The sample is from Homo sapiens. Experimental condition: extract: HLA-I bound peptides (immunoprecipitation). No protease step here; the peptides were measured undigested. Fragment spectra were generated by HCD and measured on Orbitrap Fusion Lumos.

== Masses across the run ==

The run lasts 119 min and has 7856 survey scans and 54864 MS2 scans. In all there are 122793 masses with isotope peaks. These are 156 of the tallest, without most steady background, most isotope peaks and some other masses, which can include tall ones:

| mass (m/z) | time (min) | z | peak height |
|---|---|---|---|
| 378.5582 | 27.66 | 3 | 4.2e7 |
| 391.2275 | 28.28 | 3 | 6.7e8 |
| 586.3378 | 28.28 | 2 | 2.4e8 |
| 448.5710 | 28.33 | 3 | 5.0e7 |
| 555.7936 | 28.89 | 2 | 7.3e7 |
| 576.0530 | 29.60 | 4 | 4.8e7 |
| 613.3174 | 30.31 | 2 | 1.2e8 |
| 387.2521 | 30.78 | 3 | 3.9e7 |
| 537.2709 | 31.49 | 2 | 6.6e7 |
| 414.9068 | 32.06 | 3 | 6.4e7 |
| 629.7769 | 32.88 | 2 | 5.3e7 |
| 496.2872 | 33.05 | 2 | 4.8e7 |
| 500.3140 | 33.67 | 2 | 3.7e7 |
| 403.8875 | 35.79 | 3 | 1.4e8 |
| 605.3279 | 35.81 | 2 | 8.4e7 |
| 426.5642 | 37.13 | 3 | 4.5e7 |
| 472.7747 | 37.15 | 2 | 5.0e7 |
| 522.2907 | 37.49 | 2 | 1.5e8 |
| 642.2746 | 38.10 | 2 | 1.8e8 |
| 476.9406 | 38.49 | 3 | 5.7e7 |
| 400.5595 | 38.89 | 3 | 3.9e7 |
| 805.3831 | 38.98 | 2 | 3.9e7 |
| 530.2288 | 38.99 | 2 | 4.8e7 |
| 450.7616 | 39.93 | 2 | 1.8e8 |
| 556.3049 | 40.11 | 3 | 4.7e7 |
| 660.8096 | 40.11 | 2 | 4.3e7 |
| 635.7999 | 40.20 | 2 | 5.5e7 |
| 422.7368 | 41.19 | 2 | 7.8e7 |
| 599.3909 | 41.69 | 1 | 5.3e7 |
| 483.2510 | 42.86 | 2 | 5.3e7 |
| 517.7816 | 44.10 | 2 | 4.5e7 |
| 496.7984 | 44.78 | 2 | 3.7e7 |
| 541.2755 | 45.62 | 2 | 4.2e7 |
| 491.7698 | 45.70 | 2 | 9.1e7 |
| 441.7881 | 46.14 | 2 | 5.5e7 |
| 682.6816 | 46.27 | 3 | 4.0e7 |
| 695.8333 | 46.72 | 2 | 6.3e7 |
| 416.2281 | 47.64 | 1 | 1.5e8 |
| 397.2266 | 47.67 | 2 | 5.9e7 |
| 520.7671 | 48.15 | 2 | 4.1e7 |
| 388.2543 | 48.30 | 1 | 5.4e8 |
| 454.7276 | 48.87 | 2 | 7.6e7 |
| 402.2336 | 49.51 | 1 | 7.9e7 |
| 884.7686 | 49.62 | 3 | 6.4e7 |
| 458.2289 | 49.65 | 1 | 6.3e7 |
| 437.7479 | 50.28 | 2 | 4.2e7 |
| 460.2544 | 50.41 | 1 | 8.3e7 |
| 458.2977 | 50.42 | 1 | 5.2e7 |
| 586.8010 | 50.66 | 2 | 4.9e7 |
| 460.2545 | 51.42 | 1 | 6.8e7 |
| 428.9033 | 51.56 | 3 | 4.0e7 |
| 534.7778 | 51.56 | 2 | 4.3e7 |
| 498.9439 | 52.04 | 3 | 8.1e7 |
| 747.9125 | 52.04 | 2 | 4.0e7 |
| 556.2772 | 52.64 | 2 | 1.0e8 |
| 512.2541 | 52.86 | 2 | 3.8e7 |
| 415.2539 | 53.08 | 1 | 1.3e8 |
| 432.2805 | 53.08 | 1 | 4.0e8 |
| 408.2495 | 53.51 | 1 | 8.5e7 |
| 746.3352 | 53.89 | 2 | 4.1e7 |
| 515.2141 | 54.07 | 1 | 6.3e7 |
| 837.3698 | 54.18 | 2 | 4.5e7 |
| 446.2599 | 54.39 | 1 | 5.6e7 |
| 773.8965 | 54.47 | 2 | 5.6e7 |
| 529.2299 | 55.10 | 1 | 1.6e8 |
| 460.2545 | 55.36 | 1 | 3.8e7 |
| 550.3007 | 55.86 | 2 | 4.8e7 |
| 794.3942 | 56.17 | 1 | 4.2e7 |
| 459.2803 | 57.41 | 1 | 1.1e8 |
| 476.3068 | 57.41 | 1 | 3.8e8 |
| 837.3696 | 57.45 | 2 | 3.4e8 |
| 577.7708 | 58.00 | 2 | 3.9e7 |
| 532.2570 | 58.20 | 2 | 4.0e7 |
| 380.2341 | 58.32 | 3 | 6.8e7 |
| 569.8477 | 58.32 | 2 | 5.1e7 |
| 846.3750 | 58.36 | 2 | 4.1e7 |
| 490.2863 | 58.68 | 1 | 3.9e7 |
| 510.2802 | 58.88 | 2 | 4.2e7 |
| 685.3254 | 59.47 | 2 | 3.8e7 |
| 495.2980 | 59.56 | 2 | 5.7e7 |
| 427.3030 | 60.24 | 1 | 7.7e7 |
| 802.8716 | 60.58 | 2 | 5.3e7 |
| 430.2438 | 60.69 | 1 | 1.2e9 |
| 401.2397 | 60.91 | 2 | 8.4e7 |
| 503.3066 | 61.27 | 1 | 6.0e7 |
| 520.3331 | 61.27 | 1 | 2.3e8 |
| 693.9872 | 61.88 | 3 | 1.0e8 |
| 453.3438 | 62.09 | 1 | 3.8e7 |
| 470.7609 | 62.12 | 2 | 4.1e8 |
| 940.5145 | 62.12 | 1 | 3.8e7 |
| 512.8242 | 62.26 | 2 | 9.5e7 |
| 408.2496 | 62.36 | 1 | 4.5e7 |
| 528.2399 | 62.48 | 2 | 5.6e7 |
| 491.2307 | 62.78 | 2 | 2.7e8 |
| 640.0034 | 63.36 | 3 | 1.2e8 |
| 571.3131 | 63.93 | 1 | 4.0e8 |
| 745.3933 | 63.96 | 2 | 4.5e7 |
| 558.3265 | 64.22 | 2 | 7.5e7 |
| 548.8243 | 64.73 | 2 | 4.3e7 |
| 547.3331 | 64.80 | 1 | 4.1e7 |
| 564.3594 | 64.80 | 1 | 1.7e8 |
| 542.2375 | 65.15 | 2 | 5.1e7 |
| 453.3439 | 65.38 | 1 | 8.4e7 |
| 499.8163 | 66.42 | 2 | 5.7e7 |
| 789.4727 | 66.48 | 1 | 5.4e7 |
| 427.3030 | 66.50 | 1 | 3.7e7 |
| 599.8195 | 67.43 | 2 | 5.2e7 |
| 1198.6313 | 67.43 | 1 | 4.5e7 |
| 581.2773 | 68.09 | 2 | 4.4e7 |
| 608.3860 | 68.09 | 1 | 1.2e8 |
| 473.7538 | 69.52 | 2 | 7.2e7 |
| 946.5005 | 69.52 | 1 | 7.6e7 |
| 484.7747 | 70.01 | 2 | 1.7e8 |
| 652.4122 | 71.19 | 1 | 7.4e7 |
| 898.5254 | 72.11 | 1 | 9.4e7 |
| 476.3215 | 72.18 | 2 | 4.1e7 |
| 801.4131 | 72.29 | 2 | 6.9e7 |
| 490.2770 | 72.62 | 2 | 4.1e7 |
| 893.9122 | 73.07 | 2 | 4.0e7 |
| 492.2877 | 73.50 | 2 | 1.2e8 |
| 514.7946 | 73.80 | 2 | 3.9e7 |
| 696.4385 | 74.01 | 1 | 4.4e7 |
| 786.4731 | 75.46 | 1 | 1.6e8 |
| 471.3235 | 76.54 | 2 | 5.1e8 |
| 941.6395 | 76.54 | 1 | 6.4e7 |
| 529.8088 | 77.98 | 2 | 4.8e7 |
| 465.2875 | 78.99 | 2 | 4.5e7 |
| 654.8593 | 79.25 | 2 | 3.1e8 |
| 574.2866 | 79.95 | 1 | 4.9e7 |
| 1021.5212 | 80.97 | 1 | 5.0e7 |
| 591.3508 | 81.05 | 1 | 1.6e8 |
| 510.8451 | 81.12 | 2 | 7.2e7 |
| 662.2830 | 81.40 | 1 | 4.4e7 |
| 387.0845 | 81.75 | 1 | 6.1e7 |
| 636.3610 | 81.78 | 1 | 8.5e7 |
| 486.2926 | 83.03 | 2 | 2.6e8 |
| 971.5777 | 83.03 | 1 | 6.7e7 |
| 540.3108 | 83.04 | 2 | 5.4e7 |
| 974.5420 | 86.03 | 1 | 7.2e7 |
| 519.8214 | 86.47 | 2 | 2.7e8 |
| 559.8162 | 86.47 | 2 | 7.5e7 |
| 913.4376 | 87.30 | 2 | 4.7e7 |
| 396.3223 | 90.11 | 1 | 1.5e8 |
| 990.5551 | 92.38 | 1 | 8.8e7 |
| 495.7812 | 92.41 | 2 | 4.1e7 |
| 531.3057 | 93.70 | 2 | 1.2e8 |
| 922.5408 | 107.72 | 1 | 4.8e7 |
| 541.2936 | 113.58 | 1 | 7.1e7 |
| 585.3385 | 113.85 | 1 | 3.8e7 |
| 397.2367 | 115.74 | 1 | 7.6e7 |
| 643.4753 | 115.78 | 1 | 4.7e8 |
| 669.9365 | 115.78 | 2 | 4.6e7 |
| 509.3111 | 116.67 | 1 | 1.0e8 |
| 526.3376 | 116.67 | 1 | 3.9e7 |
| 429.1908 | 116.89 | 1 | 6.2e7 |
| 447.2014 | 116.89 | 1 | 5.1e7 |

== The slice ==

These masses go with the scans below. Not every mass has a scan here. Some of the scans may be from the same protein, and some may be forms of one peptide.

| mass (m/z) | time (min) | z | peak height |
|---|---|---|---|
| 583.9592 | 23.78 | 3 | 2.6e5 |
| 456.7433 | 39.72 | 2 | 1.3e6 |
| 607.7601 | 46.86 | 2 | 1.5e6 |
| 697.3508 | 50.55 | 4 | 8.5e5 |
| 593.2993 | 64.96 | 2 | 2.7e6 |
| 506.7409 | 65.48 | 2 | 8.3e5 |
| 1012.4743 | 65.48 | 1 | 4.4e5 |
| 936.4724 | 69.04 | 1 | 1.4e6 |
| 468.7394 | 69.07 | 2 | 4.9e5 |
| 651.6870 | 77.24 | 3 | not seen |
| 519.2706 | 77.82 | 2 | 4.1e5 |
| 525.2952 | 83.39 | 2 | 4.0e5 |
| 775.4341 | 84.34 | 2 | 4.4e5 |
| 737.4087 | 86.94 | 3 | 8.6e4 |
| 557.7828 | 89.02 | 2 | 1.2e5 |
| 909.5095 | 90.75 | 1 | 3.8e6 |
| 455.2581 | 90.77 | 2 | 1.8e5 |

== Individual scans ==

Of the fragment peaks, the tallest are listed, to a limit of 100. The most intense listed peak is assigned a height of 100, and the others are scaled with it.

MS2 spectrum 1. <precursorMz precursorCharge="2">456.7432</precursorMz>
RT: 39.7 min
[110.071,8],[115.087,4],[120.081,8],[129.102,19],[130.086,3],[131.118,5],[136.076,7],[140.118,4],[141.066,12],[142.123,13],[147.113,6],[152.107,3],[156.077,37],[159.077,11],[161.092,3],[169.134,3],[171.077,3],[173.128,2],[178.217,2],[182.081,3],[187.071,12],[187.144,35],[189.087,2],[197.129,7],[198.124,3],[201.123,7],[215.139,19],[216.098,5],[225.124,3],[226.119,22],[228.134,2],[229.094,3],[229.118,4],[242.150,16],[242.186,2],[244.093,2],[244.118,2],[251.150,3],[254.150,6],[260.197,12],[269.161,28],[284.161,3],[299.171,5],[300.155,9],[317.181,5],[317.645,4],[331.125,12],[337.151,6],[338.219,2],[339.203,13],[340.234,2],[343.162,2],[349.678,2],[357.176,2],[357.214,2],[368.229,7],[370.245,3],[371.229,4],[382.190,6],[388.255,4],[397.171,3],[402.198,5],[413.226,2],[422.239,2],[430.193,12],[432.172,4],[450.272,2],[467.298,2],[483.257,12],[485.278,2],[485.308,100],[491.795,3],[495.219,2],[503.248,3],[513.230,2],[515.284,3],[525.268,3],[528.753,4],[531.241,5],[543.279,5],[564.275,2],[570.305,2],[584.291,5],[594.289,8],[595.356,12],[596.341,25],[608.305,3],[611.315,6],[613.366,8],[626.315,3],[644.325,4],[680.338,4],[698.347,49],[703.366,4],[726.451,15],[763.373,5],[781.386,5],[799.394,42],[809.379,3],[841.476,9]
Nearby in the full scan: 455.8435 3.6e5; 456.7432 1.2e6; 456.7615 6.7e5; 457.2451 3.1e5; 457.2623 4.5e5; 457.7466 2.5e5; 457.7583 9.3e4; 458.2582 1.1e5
Matched peaks: [(156.077, "y1 +H"), (269.161, "y2 +L"), (368.229, "y3 +V"), (483.257, "y4 +D"), (611.315, "y5 +Q"), (698.347, "y6 +S"), (349.678, "y6^2"), (799.394, "y7 +T"), (215.139, "b2 +IT"), (644.325, "b6"), (251.150, "y2-18"), (594.289, "y5-17"), (680.338, "y6-18"), (781.386, "y7-18"), (197.129, "b2-18"), (284.161, "b3-18"), (626.315, "b6-18"), (187.144, "a2"), (331.125, "int(SQD)"), (343.162, "int(QDV)"), (430.193, "int(SQDV)"), (432.172, "int(TSQD)"), (110.071, "imm. H")]
Possible sequences:
  ITSQDVLH (0.99)
Protein: Cytochrome c oxidase subunit 2 (MT-CO2, P00403)

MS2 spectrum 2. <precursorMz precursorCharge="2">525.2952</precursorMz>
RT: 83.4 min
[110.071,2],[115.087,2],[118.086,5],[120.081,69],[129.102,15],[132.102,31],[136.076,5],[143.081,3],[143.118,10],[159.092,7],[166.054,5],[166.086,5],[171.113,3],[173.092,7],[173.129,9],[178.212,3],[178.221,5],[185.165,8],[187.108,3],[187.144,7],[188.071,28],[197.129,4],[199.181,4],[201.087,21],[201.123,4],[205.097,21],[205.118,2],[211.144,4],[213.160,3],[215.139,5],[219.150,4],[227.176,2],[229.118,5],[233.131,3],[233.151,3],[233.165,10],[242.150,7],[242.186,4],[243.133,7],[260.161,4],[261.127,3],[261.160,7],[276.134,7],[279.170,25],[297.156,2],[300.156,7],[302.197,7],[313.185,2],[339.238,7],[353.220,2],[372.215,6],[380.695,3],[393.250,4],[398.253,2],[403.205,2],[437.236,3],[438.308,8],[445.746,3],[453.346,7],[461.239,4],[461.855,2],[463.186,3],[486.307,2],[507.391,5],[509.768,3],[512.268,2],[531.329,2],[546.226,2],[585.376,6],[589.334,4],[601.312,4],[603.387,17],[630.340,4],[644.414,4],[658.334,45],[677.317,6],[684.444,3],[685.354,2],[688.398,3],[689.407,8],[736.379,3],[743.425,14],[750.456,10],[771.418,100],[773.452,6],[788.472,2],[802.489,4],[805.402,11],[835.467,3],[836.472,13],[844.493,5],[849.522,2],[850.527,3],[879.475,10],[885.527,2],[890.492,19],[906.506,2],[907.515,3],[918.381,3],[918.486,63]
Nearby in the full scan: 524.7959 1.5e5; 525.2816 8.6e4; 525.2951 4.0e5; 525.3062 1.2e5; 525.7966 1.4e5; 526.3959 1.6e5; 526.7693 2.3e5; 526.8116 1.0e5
Matched peaks: [(132.102, "y1 +L"), (279.170, "y2 +F"), (879.475, "y7"), (171.113, "b2 +GL"), (242.150, "b3 +A"), (398.253, "b4 +R"), (658.334, "b6 +ME"), (771.418, "b7 +L"), (918.486, "b8 +F"), (261.160, "y2-18"), (512.268, "b5-17"), (143.118, "a2"), (630.340, "a6"), (743.425, "a7"), (890.492, "a8"), (215.139, "int(EL-28)"), (243.133, "int(EL)"), (120.081, "imm. F")]
Possible sequences:
  GLARMELFL (0.98)
Protein: Cytochrome P450 2E1 (CYP2E1, P05181) (or a close relative)
Apparently also in the isolation window: AEVFPLKVF (2+), giving y1 166.086, b2 201.087, b3 300.156, y3 393.250, y5 603.387, y6 750.456, y7 849.522

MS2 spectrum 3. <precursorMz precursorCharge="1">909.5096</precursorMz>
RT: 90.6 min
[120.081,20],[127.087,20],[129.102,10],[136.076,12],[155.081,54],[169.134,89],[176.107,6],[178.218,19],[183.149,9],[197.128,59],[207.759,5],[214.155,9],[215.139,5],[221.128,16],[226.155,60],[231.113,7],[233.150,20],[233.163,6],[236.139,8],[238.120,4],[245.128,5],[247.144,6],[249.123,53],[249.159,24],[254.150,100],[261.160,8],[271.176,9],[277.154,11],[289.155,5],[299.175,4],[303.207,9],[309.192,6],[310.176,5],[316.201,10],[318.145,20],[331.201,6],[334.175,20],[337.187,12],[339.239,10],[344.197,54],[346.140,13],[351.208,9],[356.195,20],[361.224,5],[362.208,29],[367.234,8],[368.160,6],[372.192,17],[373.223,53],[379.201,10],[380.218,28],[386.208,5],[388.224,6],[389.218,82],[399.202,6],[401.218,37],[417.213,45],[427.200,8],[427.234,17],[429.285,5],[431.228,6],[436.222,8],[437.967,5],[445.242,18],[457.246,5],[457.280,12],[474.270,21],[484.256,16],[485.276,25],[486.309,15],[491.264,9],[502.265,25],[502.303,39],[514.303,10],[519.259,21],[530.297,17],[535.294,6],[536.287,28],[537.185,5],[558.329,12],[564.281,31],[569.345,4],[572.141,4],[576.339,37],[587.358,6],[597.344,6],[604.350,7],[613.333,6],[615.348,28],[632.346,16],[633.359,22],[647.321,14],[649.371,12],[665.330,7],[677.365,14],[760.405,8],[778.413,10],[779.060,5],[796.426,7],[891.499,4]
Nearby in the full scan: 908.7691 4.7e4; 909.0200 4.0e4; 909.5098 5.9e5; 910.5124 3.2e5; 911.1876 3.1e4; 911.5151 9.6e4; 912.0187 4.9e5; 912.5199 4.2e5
Matched peaks: [(233.150, "y2 +TL"), (380.218, "y3 +F"), (576.339, "y5 +PV"), (633.359, "y6 +G"), (796.426, "y7 +Y"), (277.154, "b2 +IY"), (334.175, "b3 +G"), (431.228, "b4 +P"), (530.297, "b5 +V"), (677.365, "b6 +F"), (778.413, "b7 +T"), (215.139, "y2-18"), (362.208, "y3-18"), (558.329, "y5-18"), (615.348, "y6-18"), (760.405, "b7-18"), (249.159, "a2"), (502.303, "a5"), (649.371, "a6"), (891.499, "precursor-18"), (120.081, "imm. F"), (136.076, "imm. Y")]
Possible sequences:
  IYGPVFTL (0.99)
Protein: Cytochrome P450 2C19 (CYP2C19, P33261)

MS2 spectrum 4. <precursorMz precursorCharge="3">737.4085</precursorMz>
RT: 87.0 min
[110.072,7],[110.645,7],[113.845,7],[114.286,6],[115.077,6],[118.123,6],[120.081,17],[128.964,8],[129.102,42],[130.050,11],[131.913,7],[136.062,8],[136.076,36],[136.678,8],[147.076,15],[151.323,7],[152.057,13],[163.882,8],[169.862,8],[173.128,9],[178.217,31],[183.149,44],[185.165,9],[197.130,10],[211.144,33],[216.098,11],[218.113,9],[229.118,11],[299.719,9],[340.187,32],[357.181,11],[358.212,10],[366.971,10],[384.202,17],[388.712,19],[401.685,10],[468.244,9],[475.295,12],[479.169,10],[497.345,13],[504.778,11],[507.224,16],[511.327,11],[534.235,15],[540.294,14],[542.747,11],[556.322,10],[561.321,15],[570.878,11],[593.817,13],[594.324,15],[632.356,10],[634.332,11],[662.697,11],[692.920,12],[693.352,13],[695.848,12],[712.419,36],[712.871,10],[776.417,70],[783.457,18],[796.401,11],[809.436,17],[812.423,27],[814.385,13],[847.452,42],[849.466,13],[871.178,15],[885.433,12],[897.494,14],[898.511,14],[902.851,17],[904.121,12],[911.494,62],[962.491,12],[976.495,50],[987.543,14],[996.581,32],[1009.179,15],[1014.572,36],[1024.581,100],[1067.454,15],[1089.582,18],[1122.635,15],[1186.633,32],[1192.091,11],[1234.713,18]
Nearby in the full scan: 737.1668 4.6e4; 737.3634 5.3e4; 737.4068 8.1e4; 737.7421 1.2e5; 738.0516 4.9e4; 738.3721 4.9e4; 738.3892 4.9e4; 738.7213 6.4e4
Matched peaks: [(340.187, "y5^2"), (776.417, "y6 +P"), (388.712, "y6^2"), (847.452, "y7 +A"), (976.495, "y8 +E"), (1089.582, "y9 +I"), (1186.633, "y10 +P"), (593.817, "y10^2"), (229.118, "b2 +LD"), (357.181, "b6^2"), (812.423, "b7 +V"), (911.494, "b8 +V"), (1024.581, "b9 +L"), (561.321, "b10^2 +P"), (1234.713, "b11 +I"), (712.419, "y6-64"), (783.457, "y7-64"), (1122.635, "y10-64"), (996.581, "a9"), (594.324, "y10^2 iso1")]
Possible sequences:
  LDVDNRVVLPIEAPIRM(ox)MI (0.55)
  LDVDNRVVLPIEAPIRMM(ox)I (0.45)
Too few site-determining ions to place the modification firmly.
Protein: Cytochrome c oxidase subunit 2 (MT-CO2, P00403)

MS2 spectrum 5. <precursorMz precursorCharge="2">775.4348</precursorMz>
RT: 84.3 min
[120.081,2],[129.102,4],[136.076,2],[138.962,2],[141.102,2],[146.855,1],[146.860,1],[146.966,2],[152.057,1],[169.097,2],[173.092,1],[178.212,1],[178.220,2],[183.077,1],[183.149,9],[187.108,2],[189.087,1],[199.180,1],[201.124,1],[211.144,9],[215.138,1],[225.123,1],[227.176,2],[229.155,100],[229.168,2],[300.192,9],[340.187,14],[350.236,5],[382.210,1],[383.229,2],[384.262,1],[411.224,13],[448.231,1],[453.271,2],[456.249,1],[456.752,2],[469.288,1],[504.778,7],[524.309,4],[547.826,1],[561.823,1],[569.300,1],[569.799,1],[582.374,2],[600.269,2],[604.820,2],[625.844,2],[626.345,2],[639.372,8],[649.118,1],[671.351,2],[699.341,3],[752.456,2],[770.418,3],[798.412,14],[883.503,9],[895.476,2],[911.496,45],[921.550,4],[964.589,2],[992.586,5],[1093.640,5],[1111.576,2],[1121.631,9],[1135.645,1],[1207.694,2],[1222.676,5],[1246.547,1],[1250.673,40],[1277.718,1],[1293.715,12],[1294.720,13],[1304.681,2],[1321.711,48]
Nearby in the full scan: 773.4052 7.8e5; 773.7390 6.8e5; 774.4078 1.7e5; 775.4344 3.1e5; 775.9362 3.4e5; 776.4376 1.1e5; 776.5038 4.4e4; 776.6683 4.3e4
Matched peaks: [(229.155, "y2 +PI"), (300.192, "y3 +A"), (639.372, "y6 +PIE"), (752.456, "y7 +L"), (600.269, "b5"), (699.341, "b6 +V"), (798.412, "b7 +V"), (911.496, "b8 +L"), (456.249, "b8^2"), (504.778, "b9^2 +P"), (1121.631, "b10 +I"), (1250.673, "b11 +E"), (625.844, "b11^2"), (1321.711, "b12 +A"), (211.144, "y2-18"), (411.224, "y4-18"), (524.309, "y5-18"), (1304.681, "b12-17"), (187.108, "a2"), (671.351, "a6"), (770.418, "a7"), (883.503, "a8"), (1093.640, "a10"), (1222.676, "a11"), (1293.715, "a12"), (141.102, "int(AP-28)"), (169.097, "int(AP)"), (340.187, "int(PIE)"), (453.271, "int(LPIE)"), (469.288, "int(NRVV)"), (456.752, "b8^2 iso1"), (626.345, "b11^2 iso1"), (1294.720, "a12 iso1")]
Possible sequences:
  DVDNRVVLPIEAPI (0.99)
Protein: Cytochrome c oxidase subunit 2 (MT-CO2, P00403)

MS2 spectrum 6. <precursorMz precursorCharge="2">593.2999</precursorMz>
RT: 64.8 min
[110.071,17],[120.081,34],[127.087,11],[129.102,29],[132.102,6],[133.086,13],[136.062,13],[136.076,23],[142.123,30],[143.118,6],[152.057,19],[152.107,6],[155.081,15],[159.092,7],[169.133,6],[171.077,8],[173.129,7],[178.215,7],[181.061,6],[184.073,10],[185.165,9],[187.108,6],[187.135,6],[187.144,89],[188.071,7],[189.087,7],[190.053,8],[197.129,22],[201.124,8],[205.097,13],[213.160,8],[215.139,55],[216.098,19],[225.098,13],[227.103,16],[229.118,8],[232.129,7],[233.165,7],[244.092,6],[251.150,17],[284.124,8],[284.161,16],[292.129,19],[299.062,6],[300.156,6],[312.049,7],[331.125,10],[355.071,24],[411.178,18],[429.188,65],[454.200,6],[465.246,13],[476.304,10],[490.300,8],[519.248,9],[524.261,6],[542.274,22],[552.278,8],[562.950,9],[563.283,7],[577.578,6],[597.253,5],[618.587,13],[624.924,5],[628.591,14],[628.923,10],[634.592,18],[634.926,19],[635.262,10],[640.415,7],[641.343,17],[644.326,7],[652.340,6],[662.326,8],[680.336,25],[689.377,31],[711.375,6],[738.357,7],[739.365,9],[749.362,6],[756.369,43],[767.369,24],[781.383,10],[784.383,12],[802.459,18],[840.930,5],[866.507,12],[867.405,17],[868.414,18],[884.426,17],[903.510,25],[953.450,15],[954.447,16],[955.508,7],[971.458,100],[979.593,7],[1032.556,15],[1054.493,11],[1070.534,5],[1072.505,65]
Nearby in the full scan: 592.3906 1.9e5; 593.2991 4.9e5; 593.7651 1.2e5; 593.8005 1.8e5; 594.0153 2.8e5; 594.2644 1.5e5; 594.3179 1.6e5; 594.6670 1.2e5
Compared with scan 1, the neutral mass is about 273.11 Da heavier. Recurring here: that scan's b2 and b6. Shifted by that mass: scan 1's y1 to 429.188 (y3 here), y2 to 542.274 (y4 here), y3 to 641.343 (y5 here), y4 to 756.369 (y6 here), y5 to 884.426 (y7 here).
Matched peaks: [(205.097, "y1 +W"), (292.129, "y2 +S"), (429.188, "y3 +H"), (542.274, "y4 +L"), (641.343, "y5 +V"), (756.369, "y6 +D"), (884.426, "y7 +Q"), (971.458, "y8 +S"), (1072.505, "y9 +T"), (215.139, "b2 +IT"), (644.326, "b6"), (411.178, "y3-18"), (524.261, "y4-18"), (738.357, "y6-18"), (867.405, "y7-17"), (953.450, "y8-18"), (1054.493, "y9-18"), (197.129, "b2-18"), (284.161, "b3-18"), (187.144, "a2"), (171.077, "int(TS-18)"), (185.165, "int(VL-28)"), (189.087, "int(TS)"), (213.160, "int(VL)"), (216.098, "int(SQ)"), (225.098, "int(HS)"), (244.092, "int(QD)"), (251.150, "int(LH)"), (331.125, "int(SQD)"), (465.246, "int(DVLH)"), (110.071, "imm. H"), (159.092, "imm. W"), (868.414, "y7-17 iso1"), (954.447, "y8-18 iso1")]
Possible sequences:
  ITSQDVLHSW (0.99)
Protein: Cytochrome c oxidase subunit 2 (MT-CO2, P00403)

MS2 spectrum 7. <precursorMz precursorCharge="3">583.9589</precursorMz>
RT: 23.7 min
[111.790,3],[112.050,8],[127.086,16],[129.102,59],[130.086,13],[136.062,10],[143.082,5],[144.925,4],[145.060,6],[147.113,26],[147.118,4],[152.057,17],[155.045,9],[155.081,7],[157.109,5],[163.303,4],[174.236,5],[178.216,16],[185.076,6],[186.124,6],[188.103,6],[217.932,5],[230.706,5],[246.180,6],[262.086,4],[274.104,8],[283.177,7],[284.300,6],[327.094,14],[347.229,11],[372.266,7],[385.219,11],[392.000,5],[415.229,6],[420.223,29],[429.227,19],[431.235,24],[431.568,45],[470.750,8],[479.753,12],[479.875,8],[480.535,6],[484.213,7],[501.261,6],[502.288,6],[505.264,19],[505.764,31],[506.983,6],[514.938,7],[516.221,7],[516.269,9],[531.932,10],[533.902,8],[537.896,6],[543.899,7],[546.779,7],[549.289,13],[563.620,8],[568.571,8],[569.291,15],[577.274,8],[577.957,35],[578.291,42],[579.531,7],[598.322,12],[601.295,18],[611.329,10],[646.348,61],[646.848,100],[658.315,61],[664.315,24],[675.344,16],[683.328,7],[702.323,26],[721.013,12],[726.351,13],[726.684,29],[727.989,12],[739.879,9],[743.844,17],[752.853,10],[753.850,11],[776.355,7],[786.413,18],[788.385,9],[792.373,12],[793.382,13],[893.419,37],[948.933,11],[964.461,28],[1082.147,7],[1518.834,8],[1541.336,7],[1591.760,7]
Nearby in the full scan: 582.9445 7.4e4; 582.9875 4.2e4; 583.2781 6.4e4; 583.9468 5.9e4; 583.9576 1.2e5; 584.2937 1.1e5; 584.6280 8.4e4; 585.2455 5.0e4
Matched peaks: [(147.113, "y1 +K"), (246.180, "y2 +V"), (347.229, "y3 +T"), (549.289, "y5 +SD"), (664.315, "y6 +D"), (792.373, "y7 +Q"), (893.419, "y8 +T"), (964.461, "y9 +A"), (546.779, "y10^2 +K"), (683.328, "y13^2 +GTD"), (385.219, "b3 +RID"), (658.315, "b6 +GTD"), (786.413, "b7 +K"), (429.227, "b8^2 +A"), (479.753, "b9^2 +T"), (601.295, "b11^2 +QD"), (702.323, "b13^2 +SD"), (752.853, "b14^2 +T"), (129.102, "y1-18"), (130.086, "y1-17"), (788.385, "y15-18^2"), (127.086, "b2-17^2"), (420.223, "b8-18^2"), (470.750, "b9-18^2"), (743.844, "b14-18^2"), (793.382, "b15-18^2"), (577.957, "precursor-18^3"), (274.104, "int(DGT)"), (578.291, "precursor-18^3 iso1")]
Possible sequences:
  RIDGTDKATQDSDTVK (0.99)
Protein: Torsin-1A-interacting protein 1 (TOR1AIP1, Q5JTV8)

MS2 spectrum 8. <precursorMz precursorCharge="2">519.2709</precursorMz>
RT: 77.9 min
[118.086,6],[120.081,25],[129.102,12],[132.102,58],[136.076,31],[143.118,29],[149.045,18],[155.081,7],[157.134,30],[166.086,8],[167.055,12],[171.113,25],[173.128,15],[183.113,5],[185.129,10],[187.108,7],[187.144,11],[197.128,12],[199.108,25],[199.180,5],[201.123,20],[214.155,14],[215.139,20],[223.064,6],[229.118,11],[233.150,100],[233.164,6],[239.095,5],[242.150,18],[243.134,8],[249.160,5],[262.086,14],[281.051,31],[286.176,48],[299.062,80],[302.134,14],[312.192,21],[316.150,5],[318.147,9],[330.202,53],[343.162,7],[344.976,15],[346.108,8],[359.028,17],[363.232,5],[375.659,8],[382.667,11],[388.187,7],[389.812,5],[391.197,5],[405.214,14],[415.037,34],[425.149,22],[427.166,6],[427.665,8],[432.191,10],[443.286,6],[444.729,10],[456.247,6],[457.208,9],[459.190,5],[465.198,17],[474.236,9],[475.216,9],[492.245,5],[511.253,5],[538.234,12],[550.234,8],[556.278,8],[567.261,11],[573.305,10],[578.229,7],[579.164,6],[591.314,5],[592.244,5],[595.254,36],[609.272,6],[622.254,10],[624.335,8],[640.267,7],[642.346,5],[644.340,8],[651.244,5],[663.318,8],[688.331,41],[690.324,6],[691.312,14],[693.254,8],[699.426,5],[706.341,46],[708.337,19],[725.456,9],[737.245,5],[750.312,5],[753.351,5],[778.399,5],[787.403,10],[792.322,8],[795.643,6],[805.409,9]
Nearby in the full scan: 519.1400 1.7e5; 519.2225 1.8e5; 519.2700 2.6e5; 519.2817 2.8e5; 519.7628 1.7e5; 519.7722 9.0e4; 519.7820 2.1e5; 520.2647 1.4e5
Matched peaks: [(132.102, "y1 +L"), (233.150, "y2 +T"), (330.202, "y3 +P"), (443.286, "y4 +L"), (171.113, "b2 +AV"), (318.147, "b3 +M(ox)"), (432.191, "b4 +N"), (595.254, "b5 +Y"), (708.337, "b6 +L"), (215.139, "y2-18"), (312.192, "y3-18"), (578.229, "b5-17"), (644.340, "b6-64"), (690.324, "b6-18"), (691.312, "b6-17"), (143.118, "a2"), (567.261, "a5"), (391.197, "int(NYL)"), (425.149, "int(M(ox)NY)"), (538.234, "int(M(ox)NYL)"), (136.076, "imm. Y")]
Possible sequences:
  AVM(ox)NYLPTL (0.99)
Protein: 5'-3' exonuclease PLD3 (PLD3, Q8IV08)

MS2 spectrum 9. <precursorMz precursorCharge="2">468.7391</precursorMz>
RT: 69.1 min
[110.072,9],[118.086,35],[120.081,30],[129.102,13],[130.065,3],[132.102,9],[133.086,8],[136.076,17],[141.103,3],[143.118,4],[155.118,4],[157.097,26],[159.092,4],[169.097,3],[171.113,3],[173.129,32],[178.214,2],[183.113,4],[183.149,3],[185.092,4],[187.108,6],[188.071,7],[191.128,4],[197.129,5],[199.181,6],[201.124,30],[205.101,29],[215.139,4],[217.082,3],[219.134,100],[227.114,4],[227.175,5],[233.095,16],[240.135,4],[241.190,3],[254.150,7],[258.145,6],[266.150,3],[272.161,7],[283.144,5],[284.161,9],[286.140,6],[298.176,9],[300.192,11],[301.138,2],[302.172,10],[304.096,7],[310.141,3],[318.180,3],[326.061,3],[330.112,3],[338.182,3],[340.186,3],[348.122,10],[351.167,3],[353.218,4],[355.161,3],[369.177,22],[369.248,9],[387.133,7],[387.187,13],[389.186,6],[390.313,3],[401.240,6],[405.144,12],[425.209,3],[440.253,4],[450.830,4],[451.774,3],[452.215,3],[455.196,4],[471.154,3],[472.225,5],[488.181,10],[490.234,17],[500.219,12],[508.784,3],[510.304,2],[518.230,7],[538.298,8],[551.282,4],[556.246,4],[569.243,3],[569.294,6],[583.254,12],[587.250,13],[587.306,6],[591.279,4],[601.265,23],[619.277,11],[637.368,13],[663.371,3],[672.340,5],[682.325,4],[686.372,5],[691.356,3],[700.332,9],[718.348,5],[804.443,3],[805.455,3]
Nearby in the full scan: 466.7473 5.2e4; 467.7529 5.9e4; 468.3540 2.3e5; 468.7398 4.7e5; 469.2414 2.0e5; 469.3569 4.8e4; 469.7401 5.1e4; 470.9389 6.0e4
Matched peaks: [(118.086, "y1 +V"), (219.134, "y2 +T"), (233.095, "b2 +TM"), (348.122, "b3 +D"), (405.144, "b4 +G"), (518.230, "b5 +I"), (619.277, "b6 +T"), (718.348, "b7 +V"), (201.124, "y2-18"), (300.192, "y3-18"), (401.240, "y4-18"), (686.372, "y7-18"), (330.112, "b3-18"), (387.133, "b4-18"), (500.219, "b5-18"), (601.265, "b6-18"), (700.332, "b7-18"), (205.101, "a2"), (490.234, "a5"), (591.279, "a6"), (254.150, "int(GIT-18)"), (272.161, "int(GIT)"), (284.161, "int(TVT-18)"), (286.140, "int(DGI)"), (302.172, "int(TVT)"), (304.096, "int(MDG)"), (387.187, "int(DGIT)")]
Possible sequences:
  TMDGITVTV (0.99)
Protein: Cytochrome P450 2E1 (CYP2E1, P05181)

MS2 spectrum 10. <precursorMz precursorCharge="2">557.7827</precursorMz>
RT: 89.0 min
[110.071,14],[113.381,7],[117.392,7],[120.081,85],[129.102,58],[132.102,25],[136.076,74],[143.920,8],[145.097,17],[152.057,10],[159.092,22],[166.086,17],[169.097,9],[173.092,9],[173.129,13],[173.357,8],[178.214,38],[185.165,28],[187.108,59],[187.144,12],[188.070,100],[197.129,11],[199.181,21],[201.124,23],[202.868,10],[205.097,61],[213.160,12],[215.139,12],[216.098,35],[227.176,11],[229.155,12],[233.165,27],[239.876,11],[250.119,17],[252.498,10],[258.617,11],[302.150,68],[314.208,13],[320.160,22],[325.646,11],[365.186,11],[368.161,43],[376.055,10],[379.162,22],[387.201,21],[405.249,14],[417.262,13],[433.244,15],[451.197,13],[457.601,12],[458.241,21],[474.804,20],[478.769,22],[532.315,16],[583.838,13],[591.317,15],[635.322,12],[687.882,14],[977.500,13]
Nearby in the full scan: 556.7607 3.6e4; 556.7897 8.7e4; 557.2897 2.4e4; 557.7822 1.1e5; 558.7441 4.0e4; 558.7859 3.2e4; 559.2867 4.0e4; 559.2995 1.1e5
Matched peaks: [(205.097, "y1 +W"), (368.161, "y2 +Y"), (173.092, "b2 +AT"), (320.160, "b3 +F"), (433.244, "b4 +I"), (532.315, "b5 +V"), (302.150, "b3-18"), (145.097, "a2"), (405.249, "a4"), (314.208, "int(IVT)"), (379.162, "int(TNY)"), (120.081, "imm. F"), (136.076, "imm. Y"), (159.092, "imm. W")]
Possible sequences:
  ATFIVTNYW (0.99)
Protein: NmrA-like family domain-containing protein 1 (NMRAL1, Q9HBL8)

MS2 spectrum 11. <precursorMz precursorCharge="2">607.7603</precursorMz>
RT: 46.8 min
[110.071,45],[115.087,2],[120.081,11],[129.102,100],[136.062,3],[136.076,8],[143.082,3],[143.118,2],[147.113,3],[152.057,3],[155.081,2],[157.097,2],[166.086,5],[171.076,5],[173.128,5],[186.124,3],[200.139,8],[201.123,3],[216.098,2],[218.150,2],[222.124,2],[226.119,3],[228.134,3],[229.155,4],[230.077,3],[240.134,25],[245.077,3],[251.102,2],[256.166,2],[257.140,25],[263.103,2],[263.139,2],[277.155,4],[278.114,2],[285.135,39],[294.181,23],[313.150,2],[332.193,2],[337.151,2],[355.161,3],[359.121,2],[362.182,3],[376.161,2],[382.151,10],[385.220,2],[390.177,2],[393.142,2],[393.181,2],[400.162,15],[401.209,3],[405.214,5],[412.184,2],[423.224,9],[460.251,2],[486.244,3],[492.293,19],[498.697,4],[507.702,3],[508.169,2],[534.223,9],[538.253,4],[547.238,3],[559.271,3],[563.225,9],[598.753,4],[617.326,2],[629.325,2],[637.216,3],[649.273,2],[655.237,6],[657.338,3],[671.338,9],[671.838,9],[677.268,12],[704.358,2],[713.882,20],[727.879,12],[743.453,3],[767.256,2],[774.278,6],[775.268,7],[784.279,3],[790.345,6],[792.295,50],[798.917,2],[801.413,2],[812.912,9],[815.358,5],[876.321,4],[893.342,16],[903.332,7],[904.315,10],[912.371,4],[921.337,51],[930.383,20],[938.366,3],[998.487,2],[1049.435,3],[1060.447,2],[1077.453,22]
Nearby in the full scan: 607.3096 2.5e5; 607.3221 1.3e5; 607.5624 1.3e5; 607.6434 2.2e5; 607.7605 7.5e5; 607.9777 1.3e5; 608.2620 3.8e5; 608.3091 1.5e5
Matched peaks: [(166.086, "y1 +F"), (294.181, "y2 +K"), (423.224, "y3 +E"), (538.253, "y4 +D"), (815.358, "y6 +YN"), (930.383, "y7 +D"), (1077.453, "y8 +F"), (285.135, "b2 +HF"), (400.162, "b3 +D"), (563.225, "b4 +Y"), (677.268, "b5 +N"), (792.295, "b6 +D"), (921.337, "b7 +E"), (1049.435, "b8 +K"), (277.155, "y2-17"), (405.214, "y3-18"), (912.371, "y7-18"), (382.151, "b3-18"), (774.278, "b6-18"), (775.268, "b6-17"), (903.332, "b7-18"), (904.315, "b7-17"), (257.140, "a2"), (649.273, "a5"), (893.342, "a7"), (598.753, "precursor-18^2"), (230.077, "int(ND)"), (245.077, "int(DE)"), (263.103, "int(FD)"), (278.114, "int(YN)"), (359.121, "int(NDE)"), (393.142, "int(DYN)"), (508.169, "int(DYND)"), (110.071, "imm. H"), (120.081, "imm. F"), (136.076, "imm. Y")]
Possible sequences:
  HFDYNDEKF (0.99)
Protein: Cytochrome P450 2E1 (CYP2E1, P05181)

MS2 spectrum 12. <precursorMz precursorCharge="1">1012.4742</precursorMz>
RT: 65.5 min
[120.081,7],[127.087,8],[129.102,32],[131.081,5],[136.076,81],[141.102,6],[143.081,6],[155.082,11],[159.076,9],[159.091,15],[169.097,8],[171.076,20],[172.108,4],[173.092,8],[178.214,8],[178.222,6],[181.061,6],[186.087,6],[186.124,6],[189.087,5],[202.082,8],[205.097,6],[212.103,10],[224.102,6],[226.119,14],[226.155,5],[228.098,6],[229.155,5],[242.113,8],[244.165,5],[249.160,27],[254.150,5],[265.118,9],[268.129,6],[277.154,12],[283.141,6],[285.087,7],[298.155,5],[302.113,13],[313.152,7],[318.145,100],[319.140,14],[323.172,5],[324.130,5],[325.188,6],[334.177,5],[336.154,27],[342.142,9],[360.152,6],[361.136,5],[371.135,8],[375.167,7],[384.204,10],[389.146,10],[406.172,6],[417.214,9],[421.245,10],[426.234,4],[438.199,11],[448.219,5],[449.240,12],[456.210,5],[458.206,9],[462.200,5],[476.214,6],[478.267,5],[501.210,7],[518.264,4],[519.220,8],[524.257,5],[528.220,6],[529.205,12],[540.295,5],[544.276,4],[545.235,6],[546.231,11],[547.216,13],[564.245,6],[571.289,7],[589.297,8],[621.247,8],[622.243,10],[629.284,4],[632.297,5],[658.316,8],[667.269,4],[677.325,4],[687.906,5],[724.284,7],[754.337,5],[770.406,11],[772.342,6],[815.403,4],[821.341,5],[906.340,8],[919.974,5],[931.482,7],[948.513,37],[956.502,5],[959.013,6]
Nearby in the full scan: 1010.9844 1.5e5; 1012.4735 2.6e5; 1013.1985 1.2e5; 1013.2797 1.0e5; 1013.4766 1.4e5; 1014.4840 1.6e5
Matched peaks: [(205.097, "y1 +W"), (319.140, "y2 +N"), (406.172, "y3 +S"), (564.245, "y5 +GT"), (677.325, "y6 +I"), (173.092, "b2 +AT"), (336.154, "b3 +Y"), (449.240, "b4 +I"), (546.231, "y5-18"), (547.216, "y5-17"), (589.297, "b6-18"), (421.245, "a4"), (334.177, "int(YIG)"), (360.152, "int(GTSN)"), (136.076, "imm. Y"), (159.091, "imm. W")]
Possible sequences:
  ATYIGTSNW (0.99)
Protein: 5'-3' exonuclease PLD3 (PLD3, Q8IV08)

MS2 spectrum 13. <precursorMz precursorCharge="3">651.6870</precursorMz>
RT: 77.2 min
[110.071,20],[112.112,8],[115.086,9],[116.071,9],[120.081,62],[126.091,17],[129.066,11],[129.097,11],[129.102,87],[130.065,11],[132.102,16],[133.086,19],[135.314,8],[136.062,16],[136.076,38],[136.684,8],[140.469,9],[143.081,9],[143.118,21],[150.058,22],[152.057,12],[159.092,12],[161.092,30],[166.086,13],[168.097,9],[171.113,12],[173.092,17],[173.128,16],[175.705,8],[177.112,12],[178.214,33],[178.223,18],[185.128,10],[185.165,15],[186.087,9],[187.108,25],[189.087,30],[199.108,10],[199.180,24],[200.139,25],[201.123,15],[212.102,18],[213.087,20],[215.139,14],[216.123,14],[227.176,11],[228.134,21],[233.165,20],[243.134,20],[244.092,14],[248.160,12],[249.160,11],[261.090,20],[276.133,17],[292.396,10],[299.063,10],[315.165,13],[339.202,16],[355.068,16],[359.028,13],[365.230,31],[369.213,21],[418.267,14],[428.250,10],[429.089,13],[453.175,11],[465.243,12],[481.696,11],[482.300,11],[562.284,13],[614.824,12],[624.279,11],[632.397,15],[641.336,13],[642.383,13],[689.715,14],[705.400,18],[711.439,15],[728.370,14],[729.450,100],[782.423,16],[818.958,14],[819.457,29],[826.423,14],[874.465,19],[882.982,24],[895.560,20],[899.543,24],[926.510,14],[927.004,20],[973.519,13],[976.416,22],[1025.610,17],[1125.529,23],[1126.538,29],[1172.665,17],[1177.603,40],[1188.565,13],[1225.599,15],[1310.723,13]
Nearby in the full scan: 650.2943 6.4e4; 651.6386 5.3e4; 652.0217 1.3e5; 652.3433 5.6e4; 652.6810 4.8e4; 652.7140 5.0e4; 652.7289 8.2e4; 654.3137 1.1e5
Matched peaks: [(248.160, "y2 +KT"), (418.267, "y4 +GL"), (632.397, "y6 +TL"), (729.450, "y7 +P"), (365.230, "y7^2"), (899.543, "y9 +AV"), (1172.665, "y11 +SW"), (818.958, "y15^2"), (882.982, "y16^2 +Q"), (926.510, "y17^2 +S"), (189.087, "b2 +TS"), (1125.529, "b10"), (116.071, "y2-17^2"), (201.123, "y4-17^2"), (711.439, "y7-18"), (874.465, "y16-17^2"), (161.092, "a2"), (369.213, "int(AVPT)"), (465.243, "int(DVLH)"), (482.300, "int(PTLGL)"), (110.071, "imm. H"), (159.092, "imm. W"), (927.004, "y17^2 iso1"), (1126.538, "b10 iso1")]
Possible sequences:
  TSQDVLHSWAVPTLGLKT (0.99)
Protein: Cytochrome c oxidase subunit 2 (MT-CO2, P00403)

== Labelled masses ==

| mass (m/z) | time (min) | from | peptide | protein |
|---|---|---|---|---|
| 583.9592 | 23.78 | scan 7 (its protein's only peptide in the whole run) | RIDGTDKATQDSDTVK | TOR1AIP1 (rests on one peptide) |
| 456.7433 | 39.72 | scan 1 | ITSQDVLH | MT-CO2 |
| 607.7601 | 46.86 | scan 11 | HFDYNDEKF | CYP2E1 |
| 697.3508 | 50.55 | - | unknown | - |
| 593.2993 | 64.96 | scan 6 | ITSQDVLHSW | MT-CO2 |
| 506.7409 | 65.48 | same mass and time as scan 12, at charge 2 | ATYIGTSNW | PLD3 |
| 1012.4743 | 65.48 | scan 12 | ATYIGTSNW | PLD3 |
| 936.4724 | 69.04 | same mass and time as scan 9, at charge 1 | TMDGITVTV | CYP2E1 |
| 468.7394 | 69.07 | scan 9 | TMDGITVTV | CYP2E1 |
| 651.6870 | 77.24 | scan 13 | TSQDVLHSWAVPTLGLKT | MT-CO2 |
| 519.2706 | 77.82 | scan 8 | AVM(ox)NYLPTL | PLD3 |
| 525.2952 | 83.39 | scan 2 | GLARMELFL | CYP2E1 (or a close relative) |
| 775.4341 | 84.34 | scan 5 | DVDNRVVLPIEAPI | MT-CO2 |
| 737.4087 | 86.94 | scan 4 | LDVDNRVVLPIEAPIRM(ox)MI (site uncertain) | MT-CO2 |
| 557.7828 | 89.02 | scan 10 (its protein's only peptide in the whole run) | ATFIVTNYW | NMRAL1 (rests on one peptide) |
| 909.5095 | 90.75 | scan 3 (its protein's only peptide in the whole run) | IYGPVFTL | CYP2C19 (rests on one peptide) |
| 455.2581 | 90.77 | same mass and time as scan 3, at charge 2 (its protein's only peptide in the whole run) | IYGPVFTL | CYP2C19 (rests on one peptide) |

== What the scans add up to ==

- Scans 1, 4, 5, 6 and 13: 5 peptides of Cytochrome c oxidase subunit 2 (MT-CO2, P00403). These scans cover residues 136-172 of its 227 residues.
- Scans 2, 9 and 11: 3 peptides of Cytochrome P450 2E1 (CYP2E1, P05181). These scans cover residues 188-196, 285-293 and 441-449 of its 493 residues. 1 of the peptides could also come from a close relative.
- Scans 8 and 12: 2 peptides of 5'-3' exonuclease PLD3 (PLD3, Q8IV08). These scans cover residues 325-333 and 425-433 of its 490 residues.